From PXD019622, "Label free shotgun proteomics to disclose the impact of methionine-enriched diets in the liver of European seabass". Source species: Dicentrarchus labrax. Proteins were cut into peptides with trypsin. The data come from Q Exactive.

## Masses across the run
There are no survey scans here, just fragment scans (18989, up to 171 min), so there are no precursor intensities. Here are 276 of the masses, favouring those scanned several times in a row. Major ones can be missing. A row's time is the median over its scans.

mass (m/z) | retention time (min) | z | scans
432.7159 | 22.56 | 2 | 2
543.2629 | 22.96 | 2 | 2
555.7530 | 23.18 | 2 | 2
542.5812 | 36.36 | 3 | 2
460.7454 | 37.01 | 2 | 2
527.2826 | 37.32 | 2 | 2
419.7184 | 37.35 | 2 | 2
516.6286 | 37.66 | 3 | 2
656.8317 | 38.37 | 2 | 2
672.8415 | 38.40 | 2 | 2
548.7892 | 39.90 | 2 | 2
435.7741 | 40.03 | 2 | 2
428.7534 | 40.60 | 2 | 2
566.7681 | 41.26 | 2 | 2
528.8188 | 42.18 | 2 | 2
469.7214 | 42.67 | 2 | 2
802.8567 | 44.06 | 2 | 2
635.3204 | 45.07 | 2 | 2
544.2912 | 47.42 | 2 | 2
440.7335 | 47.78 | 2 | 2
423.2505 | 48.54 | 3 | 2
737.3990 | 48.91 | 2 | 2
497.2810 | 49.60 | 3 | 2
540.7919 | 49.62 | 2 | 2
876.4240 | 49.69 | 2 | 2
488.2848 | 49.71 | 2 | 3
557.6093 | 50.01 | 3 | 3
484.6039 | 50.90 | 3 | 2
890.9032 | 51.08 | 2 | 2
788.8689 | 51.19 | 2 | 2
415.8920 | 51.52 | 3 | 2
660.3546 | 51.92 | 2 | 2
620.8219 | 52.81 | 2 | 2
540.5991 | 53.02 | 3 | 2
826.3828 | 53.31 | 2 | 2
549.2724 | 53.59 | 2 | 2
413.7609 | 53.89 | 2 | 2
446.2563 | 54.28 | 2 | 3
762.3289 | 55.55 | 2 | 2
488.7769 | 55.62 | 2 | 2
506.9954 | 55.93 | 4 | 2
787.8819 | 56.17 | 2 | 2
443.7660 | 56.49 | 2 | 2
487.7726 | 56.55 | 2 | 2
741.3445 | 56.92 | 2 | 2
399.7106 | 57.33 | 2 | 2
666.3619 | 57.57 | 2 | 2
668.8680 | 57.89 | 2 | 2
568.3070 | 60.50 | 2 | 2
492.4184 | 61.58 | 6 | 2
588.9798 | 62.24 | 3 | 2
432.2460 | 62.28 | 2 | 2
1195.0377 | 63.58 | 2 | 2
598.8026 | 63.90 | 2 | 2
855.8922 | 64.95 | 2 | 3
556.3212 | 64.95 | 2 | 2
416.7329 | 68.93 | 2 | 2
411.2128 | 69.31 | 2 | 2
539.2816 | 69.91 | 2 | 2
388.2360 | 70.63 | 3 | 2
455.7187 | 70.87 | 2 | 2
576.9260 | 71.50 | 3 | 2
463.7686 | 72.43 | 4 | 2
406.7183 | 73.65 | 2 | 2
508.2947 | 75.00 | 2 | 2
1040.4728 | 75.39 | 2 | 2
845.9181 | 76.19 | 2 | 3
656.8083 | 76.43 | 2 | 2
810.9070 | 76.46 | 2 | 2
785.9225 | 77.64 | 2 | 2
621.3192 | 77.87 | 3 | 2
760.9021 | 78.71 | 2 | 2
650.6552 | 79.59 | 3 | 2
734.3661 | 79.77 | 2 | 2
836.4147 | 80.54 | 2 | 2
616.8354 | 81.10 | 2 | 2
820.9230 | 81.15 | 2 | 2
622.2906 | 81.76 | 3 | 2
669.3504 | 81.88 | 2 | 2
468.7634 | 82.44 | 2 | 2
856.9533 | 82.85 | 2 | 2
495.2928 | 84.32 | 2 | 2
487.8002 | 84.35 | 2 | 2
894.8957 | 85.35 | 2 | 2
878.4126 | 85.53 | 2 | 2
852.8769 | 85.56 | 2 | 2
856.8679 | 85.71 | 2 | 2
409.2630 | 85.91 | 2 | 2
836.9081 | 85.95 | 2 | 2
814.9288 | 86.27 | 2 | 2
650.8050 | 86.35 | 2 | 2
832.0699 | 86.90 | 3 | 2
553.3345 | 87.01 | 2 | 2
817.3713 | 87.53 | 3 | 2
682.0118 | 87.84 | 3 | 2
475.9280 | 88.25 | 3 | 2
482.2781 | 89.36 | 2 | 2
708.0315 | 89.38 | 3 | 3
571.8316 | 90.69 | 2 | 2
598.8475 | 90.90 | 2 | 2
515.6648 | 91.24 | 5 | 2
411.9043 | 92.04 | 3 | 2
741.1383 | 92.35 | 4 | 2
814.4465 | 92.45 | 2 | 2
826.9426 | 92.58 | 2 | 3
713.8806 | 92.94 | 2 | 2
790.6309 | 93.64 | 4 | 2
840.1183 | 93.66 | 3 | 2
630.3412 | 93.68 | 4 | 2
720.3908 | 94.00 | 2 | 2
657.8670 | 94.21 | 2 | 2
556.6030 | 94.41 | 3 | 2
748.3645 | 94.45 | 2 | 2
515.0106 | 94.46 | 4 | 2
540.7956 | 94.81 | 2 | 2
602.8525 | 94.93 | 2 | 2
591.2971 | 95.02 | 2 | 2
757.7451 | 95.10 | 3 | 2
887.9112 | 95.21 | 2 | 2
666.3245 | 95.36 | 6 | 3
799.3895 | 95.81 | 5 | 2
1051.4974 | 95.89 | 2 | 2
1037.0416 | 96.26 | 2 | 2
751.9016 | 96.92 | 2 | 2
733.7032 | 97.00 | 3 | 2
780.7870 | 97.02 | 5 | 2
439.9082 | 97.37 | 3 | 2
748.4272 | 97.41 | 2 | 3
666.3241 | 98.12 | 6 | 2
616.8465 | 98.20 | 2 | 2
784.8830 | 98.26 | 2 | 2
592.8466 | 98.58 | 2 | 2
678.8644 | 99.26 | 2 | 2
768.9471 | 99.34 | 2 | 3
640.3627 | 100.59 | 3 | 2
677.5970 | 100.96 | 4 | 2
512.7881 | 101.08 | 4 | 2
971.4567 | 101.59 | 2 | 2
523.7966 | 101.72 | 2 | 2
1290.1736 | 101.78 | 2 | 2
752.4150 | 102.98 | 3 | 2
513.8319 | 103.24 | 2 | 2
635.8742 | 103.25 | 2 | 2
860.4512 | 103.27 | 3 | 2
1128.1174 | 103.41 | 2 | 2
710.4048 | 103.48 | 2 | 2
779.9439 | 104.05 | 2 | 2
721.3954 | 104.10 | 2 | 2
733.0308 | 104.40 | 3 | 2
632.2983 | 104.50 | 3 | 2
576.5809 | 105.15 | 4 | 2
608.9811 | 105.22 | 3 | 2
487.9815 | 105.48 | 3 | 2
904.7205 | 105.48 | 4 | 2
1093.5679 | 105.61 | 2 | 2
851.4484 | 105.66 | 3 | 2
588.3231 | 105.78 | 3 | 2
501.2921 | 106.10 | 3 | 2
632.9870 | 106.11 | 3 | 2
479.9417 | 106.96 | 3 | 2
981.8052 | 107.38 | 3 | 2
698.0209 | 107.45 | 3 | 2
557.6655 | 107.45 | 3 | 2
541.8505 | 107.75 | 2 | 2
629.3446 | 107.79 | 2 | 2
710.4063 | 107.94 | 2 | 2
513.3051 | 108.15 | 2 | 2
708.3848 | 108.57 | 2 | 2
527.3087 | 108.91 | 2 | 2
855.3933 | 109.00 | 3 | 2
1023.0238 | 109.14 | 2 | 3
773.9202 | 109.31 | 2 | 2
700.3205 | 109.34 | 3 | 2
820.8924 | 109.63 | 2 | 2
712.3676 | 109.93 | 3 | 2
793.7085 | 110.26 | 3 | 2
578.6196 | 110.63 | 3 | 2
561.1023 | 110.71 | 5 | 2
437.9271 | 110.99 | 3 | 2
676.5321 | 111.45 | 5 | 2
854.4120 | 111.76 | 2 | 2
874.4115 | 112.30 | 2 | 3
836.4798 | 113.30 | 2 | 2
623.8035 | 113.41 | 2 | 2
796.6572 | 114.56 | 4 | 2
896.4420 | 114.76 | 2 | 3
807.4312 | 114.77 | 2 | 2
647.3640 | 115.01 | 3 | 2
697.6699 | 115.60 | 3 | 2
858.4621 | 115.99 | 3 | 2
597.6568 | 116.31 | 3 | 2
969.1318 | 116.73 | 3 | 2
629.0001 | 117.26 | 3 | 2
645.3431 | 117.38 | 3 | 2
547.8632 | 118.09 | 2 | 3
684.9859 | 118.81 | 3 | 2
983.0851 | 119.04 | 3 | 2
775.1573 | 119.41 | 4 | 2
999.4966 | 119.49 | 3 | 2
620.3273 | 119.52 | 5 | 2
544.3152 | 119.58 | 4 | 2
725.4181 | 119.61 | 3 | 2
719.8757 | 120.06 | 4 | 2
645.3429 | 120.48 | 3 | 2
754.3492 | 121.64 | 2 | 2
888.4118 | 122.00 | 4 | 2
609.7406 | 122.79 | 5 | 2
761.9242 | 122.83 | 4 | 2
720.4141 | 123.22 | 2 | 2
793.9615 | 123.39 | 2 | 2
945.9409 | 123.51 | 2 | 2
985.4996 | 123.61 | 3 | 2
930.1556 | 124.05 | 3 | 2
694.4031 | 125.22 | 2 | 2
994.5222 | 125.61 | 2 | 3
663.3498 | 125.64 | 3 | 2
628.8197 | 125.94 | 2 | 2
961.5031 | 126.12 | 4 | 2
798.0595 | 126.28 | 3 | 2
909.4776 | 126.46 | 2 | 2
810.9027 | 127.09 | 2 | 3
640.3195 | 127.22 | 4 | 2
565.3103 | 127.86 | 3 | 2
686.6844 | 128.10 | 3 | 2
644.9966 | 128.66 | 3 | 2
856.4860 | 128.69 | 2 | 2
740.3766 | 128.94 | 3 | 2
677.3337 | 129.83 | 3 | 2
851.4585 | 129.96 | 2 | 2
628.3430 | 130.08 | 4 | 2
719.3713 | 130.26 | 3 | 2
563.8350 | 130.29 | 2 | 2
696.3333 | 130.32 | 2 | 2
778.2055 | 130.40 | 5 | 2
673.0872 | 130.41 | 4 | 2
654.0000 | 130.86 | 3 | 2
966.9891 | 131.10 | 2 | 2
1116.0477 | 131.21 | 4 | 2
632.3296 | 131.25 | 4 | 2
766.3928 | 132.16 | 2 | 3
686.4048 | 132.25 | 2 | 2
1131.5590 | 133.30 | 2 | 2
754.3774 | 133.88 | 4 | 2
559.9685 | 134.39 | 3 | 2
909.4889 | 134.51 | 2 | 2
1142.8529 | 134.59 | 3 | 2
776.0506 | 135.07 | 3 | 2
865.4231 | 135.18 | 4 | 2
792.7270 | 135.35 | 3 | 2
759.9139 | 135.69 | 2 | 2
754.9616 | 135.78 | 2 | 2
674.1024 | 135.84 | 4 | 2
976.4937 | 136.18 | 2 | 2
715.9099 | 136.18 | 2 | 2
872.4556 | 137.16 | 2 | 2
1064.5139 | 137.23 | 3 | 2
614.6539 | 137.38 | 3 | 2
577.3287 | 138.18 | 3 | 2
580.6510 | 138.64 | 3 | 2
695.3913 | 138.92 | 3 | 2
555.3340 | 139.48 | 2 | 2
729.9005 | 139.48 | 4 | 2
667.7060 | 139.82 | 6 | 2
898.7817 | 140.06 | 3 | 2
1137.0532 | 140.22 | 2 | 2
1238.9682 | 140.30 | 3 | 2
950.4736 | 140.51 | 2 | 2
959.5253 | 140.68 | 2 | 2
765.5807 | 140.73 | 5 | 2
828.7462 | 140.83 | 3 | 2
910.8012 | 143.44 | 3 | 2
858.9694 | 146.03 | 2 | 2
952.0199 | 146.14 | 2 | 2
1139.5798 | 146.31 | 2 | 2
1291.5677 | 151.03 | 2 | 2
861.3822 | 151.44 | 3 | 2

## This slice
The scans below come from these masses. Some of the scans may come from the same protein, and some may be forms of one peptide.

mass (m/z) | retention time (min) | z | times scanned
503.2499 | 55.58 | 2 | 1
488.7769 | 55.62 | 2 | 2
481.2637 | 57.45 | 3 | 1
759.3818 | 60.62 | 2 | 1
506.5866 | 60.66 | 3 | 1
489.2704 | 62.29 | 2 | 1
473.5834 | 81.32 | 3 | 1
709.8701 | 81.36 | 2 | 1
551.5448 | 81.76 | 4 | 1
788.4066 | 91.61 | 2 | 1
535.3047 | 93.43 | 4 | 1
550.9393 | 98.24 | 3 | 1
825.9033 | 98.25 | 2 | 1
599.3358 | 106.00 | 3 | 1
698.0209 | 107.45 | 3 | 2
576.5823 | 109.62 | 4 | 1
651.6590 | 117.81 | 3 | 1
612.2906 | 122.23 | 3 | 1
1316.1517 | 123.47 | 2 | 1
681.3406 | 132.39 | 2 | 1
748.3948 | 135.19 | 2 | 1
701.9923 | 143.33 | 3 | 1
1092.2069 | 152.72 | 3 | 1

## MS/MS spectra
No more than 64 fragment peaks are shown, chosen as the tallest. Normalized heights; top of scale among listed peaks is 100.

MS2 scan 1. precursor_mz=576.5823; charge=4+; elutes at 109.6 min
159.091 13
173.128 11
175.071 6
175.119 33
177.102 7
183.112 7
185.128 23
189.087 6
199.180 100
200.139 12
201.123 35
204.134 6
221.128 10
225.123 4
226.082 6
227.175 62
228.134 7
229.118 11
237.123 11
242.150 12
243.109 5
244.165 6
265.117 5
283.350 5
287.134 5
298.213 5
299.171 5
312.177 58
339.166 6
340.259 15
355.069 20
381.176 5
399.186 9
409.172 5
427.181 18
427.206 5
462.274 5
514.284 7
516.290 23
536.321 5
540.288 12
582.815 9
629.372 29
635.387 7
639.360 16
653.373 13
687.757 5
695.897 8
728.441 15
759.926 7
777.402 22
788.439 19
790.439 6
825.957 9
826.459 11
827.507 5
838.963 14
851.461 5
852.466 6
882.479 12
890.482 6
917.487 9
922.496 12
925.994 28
Peaks accounted for:
175.119 y1
514.284 y10^2
582.815 y11^2
639.360 y12^2
695.897 y13^2
759.926 y14^2
788.439 y15^2
838.963 y16^2
882.479 y17^2
925.994 y18^2
227.175 b2
340.259 b3
917.487 y18-NH3^2
199.180 a2
173.128 internal LS-CO
175.071 internal SS
183.112 internal LS-H2O
189.087 internal ST
201.123 internal LS
228.134 internal IGG
242.150 internal QL
287.134 internal TGQ
299.171 internal GQL
ID: ILLLSSTGQLLHVIGGPESGRR (85%)

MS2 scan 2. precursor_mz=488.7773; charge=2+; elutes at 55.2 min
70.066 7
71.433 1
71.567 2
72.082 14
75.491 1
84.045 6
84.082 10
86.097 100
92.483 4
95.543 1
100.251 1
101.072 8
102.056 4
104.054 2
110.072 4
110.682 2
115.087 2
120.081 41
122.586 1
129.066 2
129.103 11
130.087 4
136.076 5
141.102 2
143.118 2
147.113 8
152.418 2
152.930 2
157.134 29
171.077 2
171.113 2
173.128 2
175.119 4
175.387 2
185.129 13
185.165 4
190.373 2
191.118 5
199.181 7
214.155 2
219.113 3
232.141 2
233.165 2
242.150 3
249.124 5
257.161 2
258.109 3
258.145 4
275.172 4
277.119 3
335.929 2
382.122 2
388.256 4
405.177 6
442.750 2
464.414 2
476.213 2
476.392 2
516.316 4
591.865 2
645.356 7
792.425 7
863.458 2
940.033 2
Peaks accounted for:
147.113 y1
275.172 y2
388.256 y3
516.316 y4
645.356 y5
792.425 y6
863.458 y7
185.129 b2
129.103 y1-H2O
130.087 y1-NH3
257.161 y2-H2O
258.145 y2-NH3
157.134 a2
191.118 internal AF-CO
214.155 internal QL-CO
219.113 internal AF
242.150 internal QL
249.124 internal FE-CO
258.109 internal EQ
277.119 internal FE
405.177 internal FEQ
476.213 internal AFEQ
84.045 immonium E-H2O
84.082 immonium K-NH3
86.097 immonium L/I
101.072 immonium Q
102.056 immonium E
120.081 immonium F
ID: LAFEQLQK (99%)

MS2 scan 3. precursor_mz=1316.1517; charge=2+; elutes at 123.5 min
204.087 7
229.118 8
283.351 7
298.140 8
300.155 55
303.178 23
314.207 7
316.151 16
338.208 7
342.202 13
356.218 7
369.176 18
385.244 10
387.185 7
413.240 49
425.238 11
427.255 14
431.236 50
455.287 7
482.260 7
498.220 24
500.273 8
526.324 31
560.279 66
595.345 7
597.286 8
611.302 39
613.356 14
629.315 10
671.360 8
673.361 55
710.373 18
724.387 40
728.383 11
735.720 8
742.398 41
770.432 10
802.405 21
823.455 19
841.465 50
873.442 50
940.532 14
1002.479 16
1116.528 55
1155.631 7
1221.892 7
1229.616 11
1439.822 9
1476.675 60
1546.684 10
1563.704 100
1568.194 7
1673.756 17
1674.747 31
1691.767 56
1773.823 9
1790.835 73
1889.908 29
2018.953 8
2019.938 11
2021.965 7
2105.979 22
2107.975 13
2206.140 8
Peaks accounted for:
303.178 y2
431.236 y3
560.279 y4
673.361 y5
802.405 y6
873.442 y7
1002.479 y8
1116.528 y9
1229.616 y10
1476.675 y12
1563.704 y13
1691.767 y14
1790.835 y15
1889.908 y16
2018.953 y17
2105.979 y18
300.155 b3
413.240 b4
526.324 b5
613.356 b6
742.398 b7
841.465 b8
940.532 b9
1155.631 b11
1546.684 y13-NH3
1673.756 y14-H2O
1674.747 y14-NH3
595.345 b6-H2O
724.387 b7-H2O
823.455 b8-H2O
385.244 a4
229.118 internal VE
298.140 internal SEV-H2O
314.207 internal LLS
316.151 internal SEV
338.208 internal ELL-H2O
342.202 internal VEL
356.218 internal ELL
455.287 internal VELL
ID: AVELLSEVVQSC(cam)SLNEAEIEQQR (99%)

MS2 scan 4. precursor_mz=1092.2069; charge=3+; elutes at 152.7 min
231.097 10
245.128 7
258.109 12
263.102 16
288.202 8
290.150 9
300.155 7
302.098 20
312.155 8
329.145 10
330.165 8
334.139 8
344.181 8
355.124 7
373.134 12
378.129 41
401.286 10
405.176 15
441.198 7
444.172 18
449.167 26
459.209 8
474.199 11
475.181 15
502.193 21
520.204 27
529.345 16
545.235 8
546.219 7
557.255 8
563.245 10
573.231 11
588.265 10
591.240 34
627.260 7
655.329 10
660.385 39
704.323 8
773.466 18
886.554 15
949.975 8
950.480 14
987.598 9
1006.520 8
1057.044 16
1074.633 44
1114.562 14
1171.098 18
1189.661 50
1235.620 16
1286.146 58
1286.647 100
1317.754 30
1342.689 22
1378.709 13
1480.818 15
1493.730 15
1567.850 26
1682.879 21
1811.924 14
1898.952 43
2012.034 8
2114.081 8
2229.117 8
Peaks accounted for:
288.202 y2
401.286 y3
529.345 y4
660.385 y5
773.466 y6
886.554 y7
987.598 y8
1074.633 y9
1189.661 y10
1317.754 y11
1480.818 y12
1567.850 y13
1682.879 y14
1811.924 y15
1898.952 y16
949.975 y16^2
2012.034 y17
1006.520 y17^2
1057.044 y18^2
1114.562 y19^2
1171.098 y20^2
1235.620 y21^2
1286.146 y22^2
1342.689 y23^2
290.150 b3
405.176 b4
520.204 b5
591.240 b6
704.323 b7
502.193 b5-H2O
573.231 b6-H2O
563.245 a6
231.097 internal TE
263.102 internal FD
300.155 internal DAI
302.098 internal DDA
312.155 internal LDT-H2O
330.165 internal LDT
334.139 internal AFD
344.181 internal ITE
378.129 internal FDD
449.167 internal AFDD
459.209 internal TELD
950.480 y16^2+i
1286.647 y22^2+i
ID: AAFDDAITELDTLSEDSYKDSTLIMQLLR (99%)

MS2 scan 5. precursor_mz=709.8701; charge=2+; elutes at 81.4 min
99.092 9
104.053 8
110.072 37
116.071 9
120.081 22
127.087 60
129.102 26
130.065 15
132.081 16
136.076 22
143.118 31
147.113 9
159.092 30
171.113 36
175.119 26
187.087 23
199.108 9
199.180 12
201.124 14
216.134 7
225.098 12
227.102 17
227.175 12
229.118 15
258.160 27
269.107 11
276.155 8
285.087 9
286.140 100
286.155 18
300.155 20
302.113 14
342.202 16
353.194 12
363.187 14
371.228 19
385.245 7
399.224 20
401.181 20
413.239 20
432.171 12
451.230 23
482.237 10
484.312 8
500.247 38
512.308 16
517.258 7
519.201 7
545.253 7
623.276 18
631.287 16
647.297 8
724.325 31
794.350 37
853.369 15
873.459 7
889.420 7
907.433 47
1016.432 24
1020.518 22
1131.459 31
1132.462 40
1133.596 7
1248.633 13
Peaks accounted for:
276.155 y2
363.187 y3
500.247 y4
631.287 y5
794.350 y6
907.433 y7
1020.518 y8
1133.596 y9
1248.633 y10
171.113 b2
286.140 b3
399.224 b4
512.308 b5
482.237 y4-H2O
889.420 y7-H2O
143.118 a2
371.228 a4
484.312 a5
300.155 internal ADL
342.202 internal DLL
353.194 internal HSK
413.239 internal ADLL
432.171 internal YMH
519.201 internal YMHS
545.253 internal LYMH
104.053 immonium M
110.072 immonium H
136.076 immonium Y
ID: VADLLLYMHSKE (99%)

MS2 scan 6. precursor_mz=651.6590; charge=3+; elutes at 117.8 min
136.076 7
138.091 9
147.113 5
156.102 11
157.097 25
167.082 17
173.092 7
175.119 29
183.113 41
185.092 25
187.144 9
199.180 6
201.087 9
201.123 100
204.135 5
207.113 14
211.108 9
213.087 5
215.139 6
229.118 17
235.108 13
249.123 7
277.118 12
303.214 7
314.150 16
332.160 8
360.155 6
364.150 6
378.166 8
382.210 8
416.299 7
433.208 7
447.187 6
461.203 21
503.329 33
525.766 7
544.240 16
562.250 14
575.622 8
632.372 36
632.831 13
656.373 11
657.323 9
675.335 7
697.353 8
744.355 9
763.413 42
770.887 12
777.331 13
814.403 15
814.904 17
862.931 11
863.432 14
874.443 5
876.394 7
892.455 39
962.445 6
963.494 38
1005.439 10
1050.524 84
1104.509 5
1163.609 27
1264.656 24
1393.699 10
Peaks accounted for:
175.119 y1
303.214 y2
416.299 y3
503.329 y4
632.372 y5
763.413 y6
382.210 y6^2
892.455 y7
963.494 y8
1050.524 y9
525.766 y9^2
1163.609 y10
1264.656 y11
632.831 y11^2
1393.699 y12
697.353 y12^2
770.887 y13^2
814.403 y14^2
862.931 y15^2
575.622 y15^3
229.118 b2
874.443 y7-H2O
211.108 b2-H2O
201.123 a2
157.097 internal PS-CO
167.082 internal PS-H2O
173.092 internal AE-CO
185.092 internal PS
187.144 internal TL-CO
201.087 internal AE
207.113 internal SF-CO
215.139 internal TL
235.108 internal SF
249.123 internal FE-CO
277.118 internal FE
314.150 internal PSF-H2O
332.160 internal PSF
360.155 internal FET-H2O
364.150 internal SFE
378.166 internal FET
461.203 internal PSFE
562.250 internal PSFET
675.335 internal PSFETL
814.904 y14^2+i
863.432 y15^2+i
ID: EVPSFETLSAEMESLKR (99%)

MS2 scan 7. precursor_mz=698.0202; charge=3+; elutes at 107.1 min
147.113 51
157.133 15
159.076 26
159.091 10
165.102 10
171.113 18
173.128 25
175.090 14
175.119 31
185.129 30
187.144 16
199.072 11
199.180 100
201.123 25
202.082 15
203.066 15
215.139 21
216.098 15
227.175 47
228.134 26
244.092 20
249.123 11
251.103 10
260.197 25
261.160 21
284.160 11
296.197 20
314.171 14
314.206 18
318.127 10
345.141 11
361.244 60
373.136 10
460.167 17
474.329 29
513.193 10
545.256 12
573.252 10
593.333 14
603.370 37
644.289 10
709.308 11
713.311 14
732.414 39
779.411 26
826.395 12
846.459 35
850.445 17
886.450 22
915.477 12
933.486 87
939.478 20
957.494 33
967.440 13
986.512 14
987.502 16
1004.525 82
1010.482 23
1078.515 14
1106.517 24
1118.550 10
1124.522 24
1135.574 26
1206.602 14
Peaks accounted for:
147.113 y1
260.197 y2
361.244 y3
474.329 y4
603.370 y5
732.414 y6
846.459 y7
933.486 y8
1004.525 y9
1135.574 y10
1206.602 y11
227.175 b2
314.206 b3
886.450 b8
957.494 b9
915.477 y8-H2O
986.512 y9-H2O
987.502 y9-NH3
296.197 b3-H2O
939.478 b9-H2O
199.180 a2
159.076 internal AS
173.128 internal LS-CO
187.144 internal LT-CO
201.123 internal LS
202.082 internal SN
215.139 internal LT
216.098 internal TN
244.092 internal NE
345.141 internal TNE
373.136 internal NEE
460.167 internal TNED
ID: LLSLTNEDAMASNEELTIK (99%)

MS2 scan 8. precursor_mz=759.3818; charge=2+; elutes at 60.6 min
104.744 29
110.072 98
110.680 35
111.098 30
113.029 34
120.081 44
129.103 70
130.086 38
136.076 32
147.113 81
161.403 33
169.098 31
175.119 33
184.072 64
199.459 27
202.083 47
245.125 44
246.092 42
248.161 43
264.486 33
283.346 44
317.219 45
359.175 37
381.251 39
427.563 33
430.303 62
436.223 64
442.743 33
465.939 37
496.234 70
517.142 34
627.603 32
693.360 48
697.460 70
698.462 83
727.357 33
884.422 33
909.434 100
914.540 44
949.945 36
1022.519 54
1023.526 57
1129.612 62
Peaks accounted for:
147.113 y1
248.161 y2
436.223 y4
693.360 y7
909.434 y9
1022.519 y10
246.092 b2
359.175 b3
496.234 b4
129.103 y1-H2O
130.086 y1-NH3
110.072 immonium H
1023.526 y10+i
ID: NMLHITDTGVGMTK (90%)

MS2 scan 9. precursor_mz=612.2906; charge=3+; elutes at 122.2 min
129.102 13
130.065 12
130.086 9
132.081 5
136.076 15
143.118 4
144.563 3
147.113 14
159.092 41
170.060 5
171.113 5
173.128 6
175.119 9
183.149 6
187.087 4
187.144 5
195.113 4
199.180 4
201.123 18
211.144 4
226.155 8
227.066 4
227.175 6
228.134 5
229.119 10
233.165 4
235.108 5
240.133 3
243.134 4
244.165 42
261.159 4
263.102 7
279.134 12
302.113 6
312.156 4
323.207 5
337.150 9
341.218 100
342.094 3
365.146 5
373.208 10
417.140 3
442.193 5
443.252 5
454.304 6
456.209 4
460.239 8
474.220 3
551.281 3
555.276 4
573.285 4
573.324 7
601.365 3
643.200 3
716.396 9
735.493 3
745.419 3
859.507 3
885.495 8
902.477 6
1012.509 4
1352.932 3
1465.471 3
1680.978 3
Peaks accounted for:
147.113 y1
244.165 y2
228.134 b2
341.218 b3
129.102 y1-H2O
130.086 y1-NH3
226.155 y2-H2O
573.285 y10-NH3^2
323.207 b3-H2O
136.076 immonium Y
ID: QVIC(cam)GDTEQSVPYNPK (50%)

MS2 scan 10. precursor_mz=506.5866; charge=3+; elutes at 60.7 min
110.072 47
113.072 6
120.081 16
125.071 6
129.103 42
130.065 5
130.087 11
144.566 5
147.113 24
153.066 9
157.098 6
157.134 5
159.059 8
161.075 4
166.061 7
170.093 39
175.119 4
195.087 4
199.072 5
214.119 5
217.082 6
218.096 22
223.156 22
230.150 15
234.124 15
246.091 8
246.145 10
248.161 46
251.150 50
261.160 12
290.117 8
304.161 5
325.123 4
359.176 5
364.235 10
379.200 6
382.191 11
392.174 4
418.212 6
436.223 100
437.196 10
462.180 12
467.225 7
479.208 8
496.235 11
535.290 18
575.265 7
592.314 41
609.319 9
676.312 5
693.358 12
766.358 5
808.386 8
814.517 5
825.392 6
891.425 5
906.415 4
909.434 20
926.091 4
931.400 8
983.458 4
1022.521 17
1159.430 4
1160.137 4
Same neutral mass as scan 8, in a different charge state and at about the same time. Recurring here: scan 8's b3, b4, y1, y2, y4, y7, y9 and y10.
Peaks accounted for:
147.113 y1
248.161 y2
379.200 y3
436.223 y4
535.290 y5
592.314 y6
693.358 y7
808.386 y8
909.434 y9
1022.521 y10
246.091 b2
359.176 b3
496.235 b4
609.319 b5
825.392 b7
983.458 b9
129.103 y1-H2O
130.087 y1-NH3
230.150 y2-H2O
418.212 y4-H2O
891.425 y9-H2O
479.208 b4-NH3
218.096 a2
157.098 internal GV
199.072 internal TD-H2O
214.119 internal GVG
217.082 internal TD
223.156 internal LH-CO
251.150 internal LH
290.117 internal GMT
364.235 internal LHI
382.191 internal MLH
467.225 internal HITD
110.072 immonium H
ID: NMLHITDTGVGMTK (99%)

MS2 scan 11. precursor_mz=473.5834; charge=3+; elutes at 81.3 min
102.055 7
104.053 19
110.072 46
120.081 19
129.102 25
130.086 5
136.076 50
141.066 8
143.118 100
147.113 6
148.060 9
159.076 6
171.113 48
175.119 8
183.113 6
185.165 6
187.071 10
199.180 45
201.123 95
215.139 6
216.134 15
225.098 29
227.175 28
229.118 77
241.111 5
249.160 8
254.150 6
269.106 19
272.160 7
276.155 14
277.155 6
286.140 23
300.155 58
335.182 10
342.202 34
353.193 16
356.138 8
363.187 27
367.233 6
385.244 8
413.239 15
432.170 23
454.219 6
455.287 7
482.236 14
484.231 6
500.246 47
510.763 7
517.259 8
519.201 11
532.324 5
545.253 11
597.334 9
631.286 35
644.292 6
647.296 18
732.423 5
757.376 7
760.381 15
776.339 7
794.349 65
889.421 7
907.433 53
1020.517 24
Same neutral mass as scan 5, at another charge and at about the same time. The peaks in common include scan 5's b3, y2, y3, y4, y5, y6, y7 and y8.
Peaks accounted for:
148.060 y1
276.155 y2
363.187 y3
500.246 y4
631.286 y5
794.349 y6
907.433 y7
454.219 y7^2
1020.517 y8
510.763 y8^2
171.113 b2
286.140 b3
482.236 y4-H2O
776.339 y6-H2O
889.421 y7-H2O
143.118 a2
159.076 internal AD-CO
187.071 internal AD
199.180 internal LL-CO
201.123 internal DL-CO
216.134 internal SK
225.098 internal HS
227.175 internal LL
229.118 internal DL
241.111 internal MH-CO
249.160 internal LY-CO
269.106 internal MH
277.155 internal LY
300.155 internal ADL
335.182 internal HSK-H2O
342.202 internal DLL
353.193 internal HSK
356.138 internal MHS
413.239 internal ADLL
432.170 internal YMH
455.287 internal DLLL
484.231 internal MHSK
519.201 internal YMHS
545.253 internal LYMH
102.055 immonium E
104.053 immonium M
110.072 immonium H
136.076 immonium Y
ID: VADLLLYMHSKE (99%)

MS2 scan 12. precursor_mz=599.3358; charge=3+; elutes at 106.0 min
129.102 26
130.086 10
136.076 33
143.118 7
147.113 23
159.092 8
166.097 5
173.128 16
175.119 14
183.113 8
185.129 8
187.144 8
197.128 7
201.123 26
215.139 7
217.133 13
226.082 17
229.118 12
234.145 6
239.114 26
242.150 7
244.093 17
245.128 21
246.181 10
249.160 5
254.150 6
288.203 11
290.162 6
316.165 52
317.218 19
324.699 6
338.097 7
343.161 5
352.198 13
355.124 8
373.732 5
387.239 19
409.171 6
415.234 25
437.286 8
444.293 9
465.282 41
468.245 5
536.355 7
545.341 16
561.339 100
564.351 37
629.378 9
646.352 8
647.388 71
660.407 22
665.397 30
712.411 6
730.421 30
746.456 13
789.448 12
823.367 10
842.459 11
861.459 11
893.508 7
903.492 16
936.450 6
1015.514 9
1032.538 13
Peaks accounted for:
147.113 y1
246.181 y2
317.218 y3
561.339 y5
660.407 y6
789.448 y7
903.492 y8
1032.538 y9
239.114 b2
352.198 b3
465.282 b4
564.351 b5
665.397 b6
893.508 b8
129.102 y1-H2O
130.086 y1-NH3
1015.514 y9-NH3
647.388 b6-H2O
746.456 b7-H2O
373.732 b7-H2O^2
437.286 a4
536.355 a5
173.128 internal VT-CO
183.113 internal VT-H2O
187.144 internal TL-CO
197.128 internal VP
201.123 internal VT
215.139 internal TL
217.133 internal PF-CO
226.082 internal EN-H2O
229.118 internal VE
244.093 internal EN
245.128 internal PF
316.165 internal PFA
343.161 internal VEN
415.234 internal VPFA
ID: HTLLVTVENEVPFAVK (99%)

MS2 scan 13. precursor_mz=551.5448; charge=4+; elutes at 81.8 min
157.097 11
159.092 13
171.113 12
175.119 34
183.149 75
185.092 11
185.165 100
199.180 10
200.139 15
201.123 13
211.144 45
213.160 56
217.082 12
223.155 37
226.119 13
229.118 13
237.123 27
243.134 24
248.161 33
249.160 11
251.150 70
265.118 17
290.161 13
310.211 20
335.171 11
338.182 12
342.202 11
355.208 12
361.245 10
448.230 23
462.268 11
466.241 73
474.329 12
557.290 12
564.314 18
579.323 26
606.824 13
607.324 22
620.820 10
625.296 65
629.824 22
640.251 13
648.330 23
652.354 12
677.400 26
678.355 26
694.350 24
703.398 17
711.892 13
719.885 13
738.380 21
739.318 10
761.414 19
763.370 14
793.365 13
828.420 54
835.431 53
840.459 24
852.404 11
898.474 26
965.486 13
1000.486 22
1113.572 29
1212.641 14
Peaks accounted for:
248.161 y2
361.245 y3
474.329 y4
703.398 y6
840.459 y7
1000.486 y8
1113.572 y9
557.290 y9^2
1212.641 y10
606.824 y10^2
711.892 y12^2
251.150 b2
338.182 b3
466.241 b4
579.323 b5
694.350 b6
448.230 b4-H2O
763.370 b7-H2O
223.155 a2
310.211 internal PIV
342.202 internal DLL
ID: HLSQLDSPIVLC(cam)HNDLLTK (99%)

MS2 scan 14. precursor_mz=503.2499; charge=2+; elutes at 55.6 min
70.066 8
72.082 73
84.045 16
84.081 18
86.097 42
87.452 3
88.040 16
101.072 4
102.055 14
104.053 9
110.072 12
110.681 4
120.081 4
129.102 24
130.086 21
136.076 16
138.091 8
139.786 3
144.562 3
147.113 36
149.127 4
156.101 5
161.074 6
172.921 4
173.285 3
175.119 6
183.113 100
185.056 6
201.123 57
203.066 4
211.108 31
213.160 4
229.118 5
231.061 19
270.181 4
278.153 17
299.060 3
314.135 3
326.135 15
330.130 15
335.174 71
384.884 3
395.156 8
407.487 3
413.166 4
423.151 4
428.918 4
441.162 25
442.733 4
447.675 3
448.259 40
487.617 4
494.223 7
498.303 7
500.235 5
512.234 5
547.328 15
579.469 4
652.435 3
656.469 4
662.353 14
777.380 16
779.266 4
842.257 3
Peaks accounted for:
147.113 y1
278.153 y2
335.174 y3
448.259 y4
547.328 y5
662.353 y6
777.380 y7
229.118 b2
129.102 y1-H2O
130.086 y1-NH3
211.108 b2-H2O
326.135 b3-H2O
441.162 b4-H2O
102.055 a1
201.123 a2
203.066 internal DD-CO
213.160 internal VI
231.061 internal DD
270.181 internal VIG
330.130 internal VDD
72.082 immonium V
84.045 immonium E-H2O
84.081 immonium K-NH3
86.097 immonium L/I
88.040 immonium D
104.053 immonium M
ID: EVDDVIGMK (99%)

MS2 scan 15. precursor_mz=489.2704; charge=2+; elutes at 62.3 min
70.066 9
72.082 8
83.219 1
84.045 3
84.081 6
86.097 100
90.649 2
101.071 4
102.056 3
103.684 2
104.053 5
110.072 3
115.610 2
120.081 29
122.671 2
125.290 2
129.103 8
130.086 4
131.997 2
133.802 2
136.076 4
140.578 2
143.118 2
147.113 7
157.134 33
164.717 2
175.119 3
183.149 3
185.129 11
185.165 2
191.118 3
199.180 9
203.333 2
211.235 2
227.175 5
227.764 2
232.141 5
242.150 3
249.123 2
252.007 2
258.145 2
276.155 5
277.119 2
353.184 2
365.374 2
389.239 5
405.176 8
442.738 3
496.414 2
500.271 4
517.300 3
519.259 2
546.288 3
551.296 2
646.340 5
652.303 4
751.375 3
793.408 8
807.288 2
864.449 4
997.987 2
Peaks accounted for:
147.113 y1
276.155 y2
389.239 y3
517.300 y4
646.340 y5
793.408 y6
864.449 y7
185.129 b2
129.103 y1-H2O
130.086 y1-NH3
258.145 y2-H2O
500.271 y4-NH3
157.134 a2
242.150 internal QL
249.123 internal FE-CO
277.119 internal FE
405.176 internal FEQ
84.045 immonium E-H2O
84.081 immonium K-NH3
86.097 immonium L/I
101.071 immonium Q
102.056 immonium E
120.081 immonium F
ID: LAFEQLEK (99%)

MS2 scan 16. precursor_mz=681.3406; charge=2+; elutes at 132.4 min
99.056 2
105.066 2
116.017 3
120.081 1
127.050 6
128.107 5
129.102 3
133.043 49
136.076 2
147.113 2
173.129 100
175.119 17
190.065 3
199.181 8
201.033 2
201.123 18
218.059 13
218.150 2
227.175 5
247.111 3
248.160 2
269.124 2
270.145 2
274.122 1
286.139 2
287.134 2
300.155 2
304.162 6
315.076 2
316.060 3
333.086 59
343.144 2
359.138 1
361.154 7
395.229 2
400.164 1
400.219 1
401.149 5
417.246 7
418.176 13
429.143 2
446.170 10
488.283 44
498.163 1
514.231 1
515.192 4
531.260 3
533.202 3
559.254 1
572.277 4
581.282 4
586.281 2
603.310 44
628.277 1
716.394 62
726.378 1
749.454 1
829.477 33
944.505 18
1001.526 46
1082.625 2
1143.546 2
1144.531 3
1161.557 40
Peaks accounted for:
175.119 y1
304.162 y2
417.246 y3
488.283 y4
603.310 y5
716.394 y6
829.477 y7
944.505 y8
1001.526 y9
1161.557 y10
581.282 y10^2
201.123 b2
361.154 b3
418.176 b4
533.202 b5
287.134 y2-NH3
400.219 y3-NH3
586.281 y5-NH3
1143.546 y10-H2O
1144.531 y10-NH3
572.277 y10-H2O^2
343.144 b3-H2O
400.164 b4-H2O
515.192 b5-H2O
628.277 b6-H2O
173.129 a2
190.065 internal C(cam)G-CO
199.181 internal IL-CO
218.059 internal C(cam)G
227.175 internal IL
274.122 internal IC(cam)
286.139 internal GDI
300.155 internal LDA
333.086 internal C(cam)GD
446.170 internal IC(cam)GD
133.043 immonium C(cam)
ID: SIC(cam)GDILDALER (99%)

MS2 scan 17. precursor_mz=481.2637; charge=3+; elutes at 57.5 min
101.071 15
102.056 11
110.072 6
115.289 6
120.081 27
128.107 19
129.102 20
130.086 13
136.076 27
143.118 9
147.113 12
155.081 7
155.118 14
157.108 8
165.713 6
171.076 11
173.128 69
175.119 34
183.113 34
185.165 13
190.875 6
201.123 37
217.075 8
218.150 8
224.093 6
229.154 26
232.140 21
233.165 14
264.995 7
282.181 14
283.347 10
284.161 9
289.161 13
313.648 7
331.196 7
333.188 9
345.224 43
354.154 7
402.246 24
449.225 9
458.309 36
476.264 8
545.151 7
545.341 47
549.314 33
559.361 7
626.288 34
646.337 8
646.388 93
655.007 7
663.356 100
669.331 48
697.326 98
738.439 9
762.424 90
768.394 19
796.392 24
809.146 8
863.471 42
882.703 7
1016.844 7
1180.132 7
Peaks accounted for:
175.119 y1
232.140 y2
345.224 y3
458.309 y4
545.341 y5
646.388 y6
626.288 b6
313.648 b6^2
697.326 b7
796.392 b8
449.225 b9^2
157.108 y1-H2O
669.331 a7
768.394 a8
102.056 immonium E
ID: RPGEEGAVTSLLGR (99%)

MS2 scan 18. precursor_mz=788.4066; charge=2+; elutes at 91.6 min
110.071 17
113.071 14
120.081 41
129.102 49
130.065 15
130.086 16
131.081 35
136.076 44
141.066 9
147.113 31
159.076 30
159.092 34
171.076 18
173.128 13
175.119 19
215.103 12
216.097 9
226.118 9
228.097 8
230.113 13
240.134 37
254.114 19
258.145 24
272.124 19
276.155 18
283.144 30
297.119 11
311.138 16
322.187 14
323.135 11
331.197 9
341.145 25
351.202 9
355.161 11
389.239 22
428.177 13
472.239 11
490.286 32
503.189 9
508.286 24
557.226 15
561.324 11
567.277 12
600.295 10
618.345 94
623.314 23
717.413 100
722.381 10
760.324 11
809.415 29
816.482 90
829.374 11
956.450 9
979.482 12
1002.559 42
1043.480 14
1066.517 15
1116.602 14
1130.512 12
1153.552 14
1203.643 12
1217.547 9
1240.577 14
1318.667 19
Peaks accounted for:
147.113 y1
276.155 y2
389.239 y3
490.286 y4
561.324 y5
618.345 y6
717.413 y7
816.482 y8
1002.559 y9
1116.602 y10
1203.643 y11
1318.667 y12
159.076 b2
258.145 b3
760.324 b7
129.102 y1-H2O
130.086 y1-NH3
141.066 b2-H2O
240.134 b3-H2O
355.161 b4-H2O
131.081 a2
215.103 internal VD
230.113 internal GAT
503.189 internal DSNW
159.092 immonium W
ID: GTVDSNWVVGATLEK (99%)

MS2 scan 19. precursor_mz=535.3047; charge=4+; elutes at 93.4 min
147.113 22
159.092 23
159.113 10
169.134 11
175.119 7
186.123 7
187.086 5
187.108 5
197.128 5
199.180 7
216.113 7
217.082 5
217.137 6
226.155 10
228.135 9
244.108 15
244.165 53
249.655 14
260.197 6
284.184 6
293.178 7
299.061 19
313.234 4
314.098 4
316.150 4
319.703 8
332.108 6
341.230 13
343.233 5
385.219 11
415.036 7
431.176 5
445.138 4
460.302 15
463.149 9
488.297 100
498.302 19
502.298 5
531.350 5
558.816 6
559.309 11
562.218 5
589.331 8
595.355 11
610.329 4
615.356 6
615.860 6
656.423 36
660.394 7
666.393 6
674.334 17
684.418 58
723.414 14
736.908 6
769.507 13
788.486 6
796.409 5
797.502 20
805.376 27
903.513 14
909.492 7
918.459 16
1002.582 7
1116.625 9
Peaks accounted for:
147.113 y1
260.197 y2
531.350 y5
660.394 y6
788.486 y7
903.513 y8
1002.582 y9
1116.625 y10
558.816 y10^2
615.356 y11^2
736.908 y13^2
498.302 b4
249.655 b4^2
595.355 b5
666.393 b6
723.414 b7
909.492 b8
199.180 a2
385.219 internal IRD
159.092 immonium W
615.860 y11^2+i
ID: IIRDPAGWLNVDKETGLIK (99%)

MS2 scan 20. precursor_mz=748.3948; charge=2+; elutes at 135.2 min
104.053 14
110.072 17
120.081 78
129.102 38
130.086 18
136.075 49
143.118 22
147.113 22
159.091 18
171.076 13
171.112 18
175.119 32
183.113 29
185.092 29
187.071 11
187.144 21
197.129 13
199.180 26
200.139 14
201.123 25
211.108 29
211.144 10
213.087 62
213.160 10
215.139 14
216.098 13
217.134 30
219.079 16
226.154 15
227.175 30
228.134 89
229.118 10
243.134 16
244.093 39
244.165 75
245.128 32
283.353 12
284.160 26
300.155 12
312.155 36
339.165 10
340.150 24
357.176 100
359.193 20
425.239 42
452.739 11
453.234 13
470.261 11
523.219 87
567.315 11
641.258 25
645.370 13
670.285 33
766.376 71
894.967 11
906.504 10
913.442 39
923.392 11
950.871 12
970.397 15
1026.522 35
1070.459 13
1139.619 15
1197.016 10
Peaks accounted for:
147.113 y1
244.165 y2
359.193 y3
766.376 y6
913.442 y7
1026.522 y8
1139.619 y9
228.134 b2
357.176 b3
470.261 b4
129.102 y1-H2O
130.086 y1-NH3
226.154 y2-H2O
211.108 b2-NH3
339.165 b3-H2O
340.150 b3-NH3
453.234 b4-NH3
200.139 a2
185.092 internal DP-CO
199.180 internal IL-CO
213.087 internal DP
215.139 internal EI-CO
216.098 internal NE-CO
217.134 internal FP-CO
227.175 internal IL
243.134 internal EI
244.093 internal NE
245.128 internal FP
523.219 internal PFYD
120.081 immonium F
136.075 immonium Y
ID: LNEILFPFYDPK (99%)

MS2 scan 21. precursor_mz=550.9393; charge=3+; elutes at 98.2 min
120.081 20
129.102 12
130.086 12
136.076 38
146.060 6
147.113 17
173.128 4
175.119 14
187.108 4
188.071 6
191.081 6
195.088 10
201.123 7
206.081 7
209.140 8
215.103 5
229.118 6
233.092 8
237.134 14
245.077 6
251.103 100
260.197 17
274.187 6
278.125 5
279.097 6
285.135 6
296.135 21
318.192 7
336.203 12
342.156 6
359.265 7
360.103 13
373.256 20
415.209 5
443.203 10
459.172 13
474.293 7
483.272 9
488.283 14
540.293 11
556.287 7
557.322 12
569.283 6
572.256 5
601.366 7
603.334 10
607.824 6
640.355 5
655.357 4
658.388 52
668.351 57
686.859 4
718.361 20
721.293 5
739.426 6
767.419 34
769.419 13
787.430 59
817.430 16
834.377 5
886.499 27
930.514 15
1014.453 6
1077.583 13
Peaks accounted for:
147.113 y1
260.197 y2
359.265 y3
474.293 y4
603.334 y5
718.361 y6
817.430 y7
930.514 y8
1077.583 y9
607.824 y10^2
686.859 y12^2
279.097 b2
721.293 b6
834.377 b7
129.102 y1-H2O
130.086 y1-NH3
251.103 a2
278.125 internal TGH-H2O
296.135 internal TGH
342.156 internal GHF
360.103 internal DED
443.203 internal TGHF
459.172 internal VDED
120.081 immonium F
136.076 immonium Y
ID: DYTGHFLVDEDVLK (99%)
Further peaks fit a co-eluting peptide: HVVFGQVVEGLDVVR/3 at m/z 551.64, with y1 175.119, b2 237.134, y2 274.187, b3 336.203, y3 373.256, b4 483.272, y4 488.283, b5 540.293, y5 601.366, y6 658.388, b6 668.351, b7 767.419, y7 787.430, y8 886.499

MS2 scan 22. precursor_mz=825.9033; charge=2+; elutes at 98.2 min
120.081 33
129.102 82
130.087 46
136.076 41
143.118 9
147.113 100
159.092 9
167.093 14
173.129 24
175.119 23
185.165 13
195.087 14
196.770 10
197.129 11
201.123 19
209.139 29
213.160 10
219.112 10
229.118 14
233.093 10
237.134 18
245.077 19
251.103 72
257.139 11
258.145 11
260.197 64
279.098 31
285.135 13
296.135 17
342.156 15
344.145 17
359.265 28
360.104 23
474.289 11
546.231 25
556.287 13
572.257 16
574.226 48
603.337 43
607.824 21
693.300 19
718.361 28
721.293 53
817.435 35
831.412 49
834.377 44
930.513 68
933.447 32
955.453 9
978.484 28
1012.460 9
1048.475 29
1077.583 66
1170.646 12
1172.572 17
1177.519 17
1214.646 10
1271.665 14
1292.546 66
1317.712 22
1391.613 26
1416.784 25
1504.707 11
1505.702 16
Same neutral mass as scan 21, in a different charge state and at about the same time. The peaks in common include that scan's y3, y4, y5, y6, y7, y8, y9 and y10^2.
Peaks accounted for:
147.113 y1
260.197 y2
359.265 y3
474.289 y4
603.337 y5
718.361 y6
817.435 y7
930.513 y8
1077.583 y9
1214.646 y10
607.824 y10^2
1271.665 y11
279.098 b2
574.226 b5
721.293 b6
834.377 b7
933.447 b8
1048.475 b9
1177.519 b10
1292.546 b11
1391.613 b12
1504.707 b13
129.102 y1-H2O
130.087 y1-NH3
251.103 a2
546.231 a5
693.300 a6
167.093 internal GH-CO
185.165 internal LV-CO
195.087 internal GH
213.160 internal LV
245.077 internal DE
257.139 internal HF-CO
285.135 internal HF
296.135 internal TGH
342.156 internal GHF
344.145 internal VDE
360.104 internal DED
120.081 immonium F
136.076 immonium Y
1505.702 b13+i
ID: DYTGHFLVDEDVLK (99%)

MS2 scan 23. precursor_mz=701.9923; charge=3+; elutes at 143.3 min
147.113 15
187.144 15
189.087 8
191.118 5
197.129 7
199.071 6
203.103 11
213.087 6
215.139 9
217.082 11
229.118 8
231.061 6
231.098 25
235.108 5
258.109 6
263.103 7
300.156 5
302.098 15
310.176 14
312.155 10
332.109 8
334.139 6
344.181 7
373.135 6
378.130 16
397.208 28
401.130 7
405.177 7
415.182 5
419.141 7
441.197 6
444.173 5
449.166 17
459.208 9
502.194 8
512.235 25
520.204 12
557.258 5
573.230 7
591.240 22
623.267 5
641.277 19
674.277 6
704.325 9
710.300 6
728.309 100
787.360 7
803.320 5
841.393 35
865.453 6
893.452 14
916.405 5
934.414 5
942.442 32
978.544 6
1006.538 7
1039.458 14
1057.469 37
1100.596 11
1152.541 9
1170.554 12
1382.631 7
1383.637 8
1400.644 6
Against scan 4, the neutral mass is about 1170.64 Da lighter. Shared peaks include scan 4's b4, b5, b6 and b7. Shifted by that mass: scan 4's y11 to 147.113 (y1 here), y12 to 310.176 (y2 here), y13 to 397.208 (y3 here), y14 to 512.235 (y4 here), y15 to 641.277 (y5 here).
Peaks accounted for:
147.113 y1
310.176 y2
397.208 y3
512.235 y4
641.277 y5
728.309 y6
841.393 y7
942.442 y8
1057.469 y9
1170.554 y10
1400.644 y12
405.177 b4
520.204 b5
591.240 b6
704.325 b7
934.414 b9
623.267 y5-H2O
710.300 y6-H2O
1039.458 y9-H2O
1152.541 y10-H2O
1382.631 y12-H2O
502.194 b5-H2O
573.230 b6-H2O
787.360 b8-H2O
916.405 b9-H2O
187.144 internal IT-CO
189.087 internal DT-CO
197.129 internal IT-H2O
199.071 internal DT-H2O
203.103 internal TE-CO
213.087 internal TE-H2O
215.139 internal IT
217.082 internal DT
229.118 internal LD
231.061 internal DD
231.098 internal TE
235.108 internal FD-CO
263.103 internal FD
300.156 internal DAI
302.098 internal DDA
332.109 internal SED
334.139 internal AFD
344.181 internal ITE
378.130 internal FDD
415.182 internal DDAI
419.141 internal SEDS
449.166 internal AFDD
459.208 internal TELD
1383.637 y12-H2O+i
ID: AAFDDAITELDTLSEDSYK (99%)

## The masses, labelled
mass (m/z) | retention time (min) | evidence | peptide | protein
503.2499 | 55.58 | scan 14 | EVDDVIGMK | Cholesterol 24-hydroxylase (A0A8C4HU88)
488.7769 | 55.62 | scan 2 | LAFEQLQK | NACHT, LRR and PYD domains-containing protein 12 (A0A8C4HEG7)
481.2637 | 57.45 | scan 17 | RPGEEGAVTSLLGR | tomm40
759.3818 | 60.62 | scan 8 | NMLHITDTGVGMTK | Endoplasmin (A0A8C4HS86)
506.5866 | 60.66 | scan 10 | NMLHITDTGVGMTK | Endoplasmin (A0A8C4HS86)
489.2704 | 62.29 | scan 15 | LAFEQLEK | NACHT, LRR and PYD domains-containing protein 12 (A0A8C4HEG7) (or a close relative)
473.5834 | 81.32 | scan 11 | VADLLLYMHSKE | gapdhs
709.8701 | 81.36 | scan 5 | VADLLLYMHSKE | gapdhs
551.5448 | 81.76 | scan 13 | HLSQLDSPIVLC(cam)HNDLLTK | ethanolamine kinase (A0A8P4G6S4)
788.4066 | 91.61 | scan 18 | GTVDSNWVVGATLEK | tomm40
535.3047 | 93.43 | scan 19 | IIRDPAGWLNVDKETGLIK | Cadherin-1 (A0A8C4GTM1)
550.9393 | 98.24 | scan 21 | DYTGHFLVDEDVLK | Hydroxysteroid dehydrogenase-like protein 2 (A0A8P4KP60)
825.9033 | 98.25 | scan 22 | DYTGHFLVDEDVLK | Hydroxysteroid dehydrogenase-like protein 2 (A0A8P4KP60)
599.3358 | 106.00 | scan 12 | HTLLVTVENEVPFAVK | Cadherin-1 (A0A8C4GTM1)
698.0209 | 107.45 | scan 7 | LLSLTNEDAMASNEELTIK | Endoplasmin (A0A8C4HS86)
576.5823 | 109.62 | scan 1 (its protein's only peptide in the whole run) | ILLLSSTGQLLHVIGGPESGRR | NHL repeat-containing protein 2 (A0A8C4DE57) (rests on one peptide)
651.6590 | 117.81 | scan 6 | EVPSFETLSAEMESLKR | ethanolamine kinase (A0A8P4G6S4)
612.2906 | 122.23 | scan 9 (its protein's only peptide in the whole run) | QVIC(cam)GDTEQSVPYNPK (only a guess) | Uncharacterized protein (A0A8P4K1L9), if the peptide is right (rests on one peptide)
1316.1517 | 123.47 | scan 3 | AVELLSEVVQSC(cam)SLNEAEIEQQR | QCR1
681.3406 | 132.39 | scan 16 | SIC(cam)GDILDALER | ywhae1
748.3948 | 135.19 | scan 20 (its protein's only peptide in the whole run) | LNEILFPFYDPK | 1-phosphatidylinositol 4,5-bisphosphate phosphodiesterase (A0A8C4IEG3) (rests on one peptide)
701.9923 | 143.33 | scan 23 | AAFDDAITELDTLSEDSYK | ywhae1
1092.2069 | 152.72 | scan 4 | AAFDDAITELDTLSEDSYKDSTLIMQLLR | ywhae1

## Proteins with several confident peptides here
- Scans 2 and 15: 2 peptides of NACHT, LRR and PYD domains-containing protein 12 (A0A8C4HEG7). These scans cover residues 512-519 of its 1400 residues. 1 of the peptides could also come from a close relative.
- Scans 4, 16 and 23: 3 peptides of 14-3-3 protein epsilon (ywhae1, A0A8P4GQE6). These scans cover residues 95-106 and 197-225 of its 255 residues.
- Scans 6 and 13: 2 peptides of ethanolamine kinase (LOC127352879, A0A8P4G6S4). These scans cover residues 192-227 of its 398 residues.
- Scans 7, 8 and 10: 2 peptides of Endoplasmin (A0A8C4HS86). These scans cover residues 117-135 and 143-156 of its 801 residues.
- Scans 12 and 19: 2 peptides of Cadherin-1 (LOC127376287, A0A8C4GTM1). These scans cover residues 471-486 and 546-564 of its 900 residues.
- Scans 17 and 18: 2 peptides of Translocase of outer mitochondrial membrane 40 homolog (yeast) (tomm40, A0A8C4DA18). These scans cover residues 244-257 and 320-334 of its 365 residues.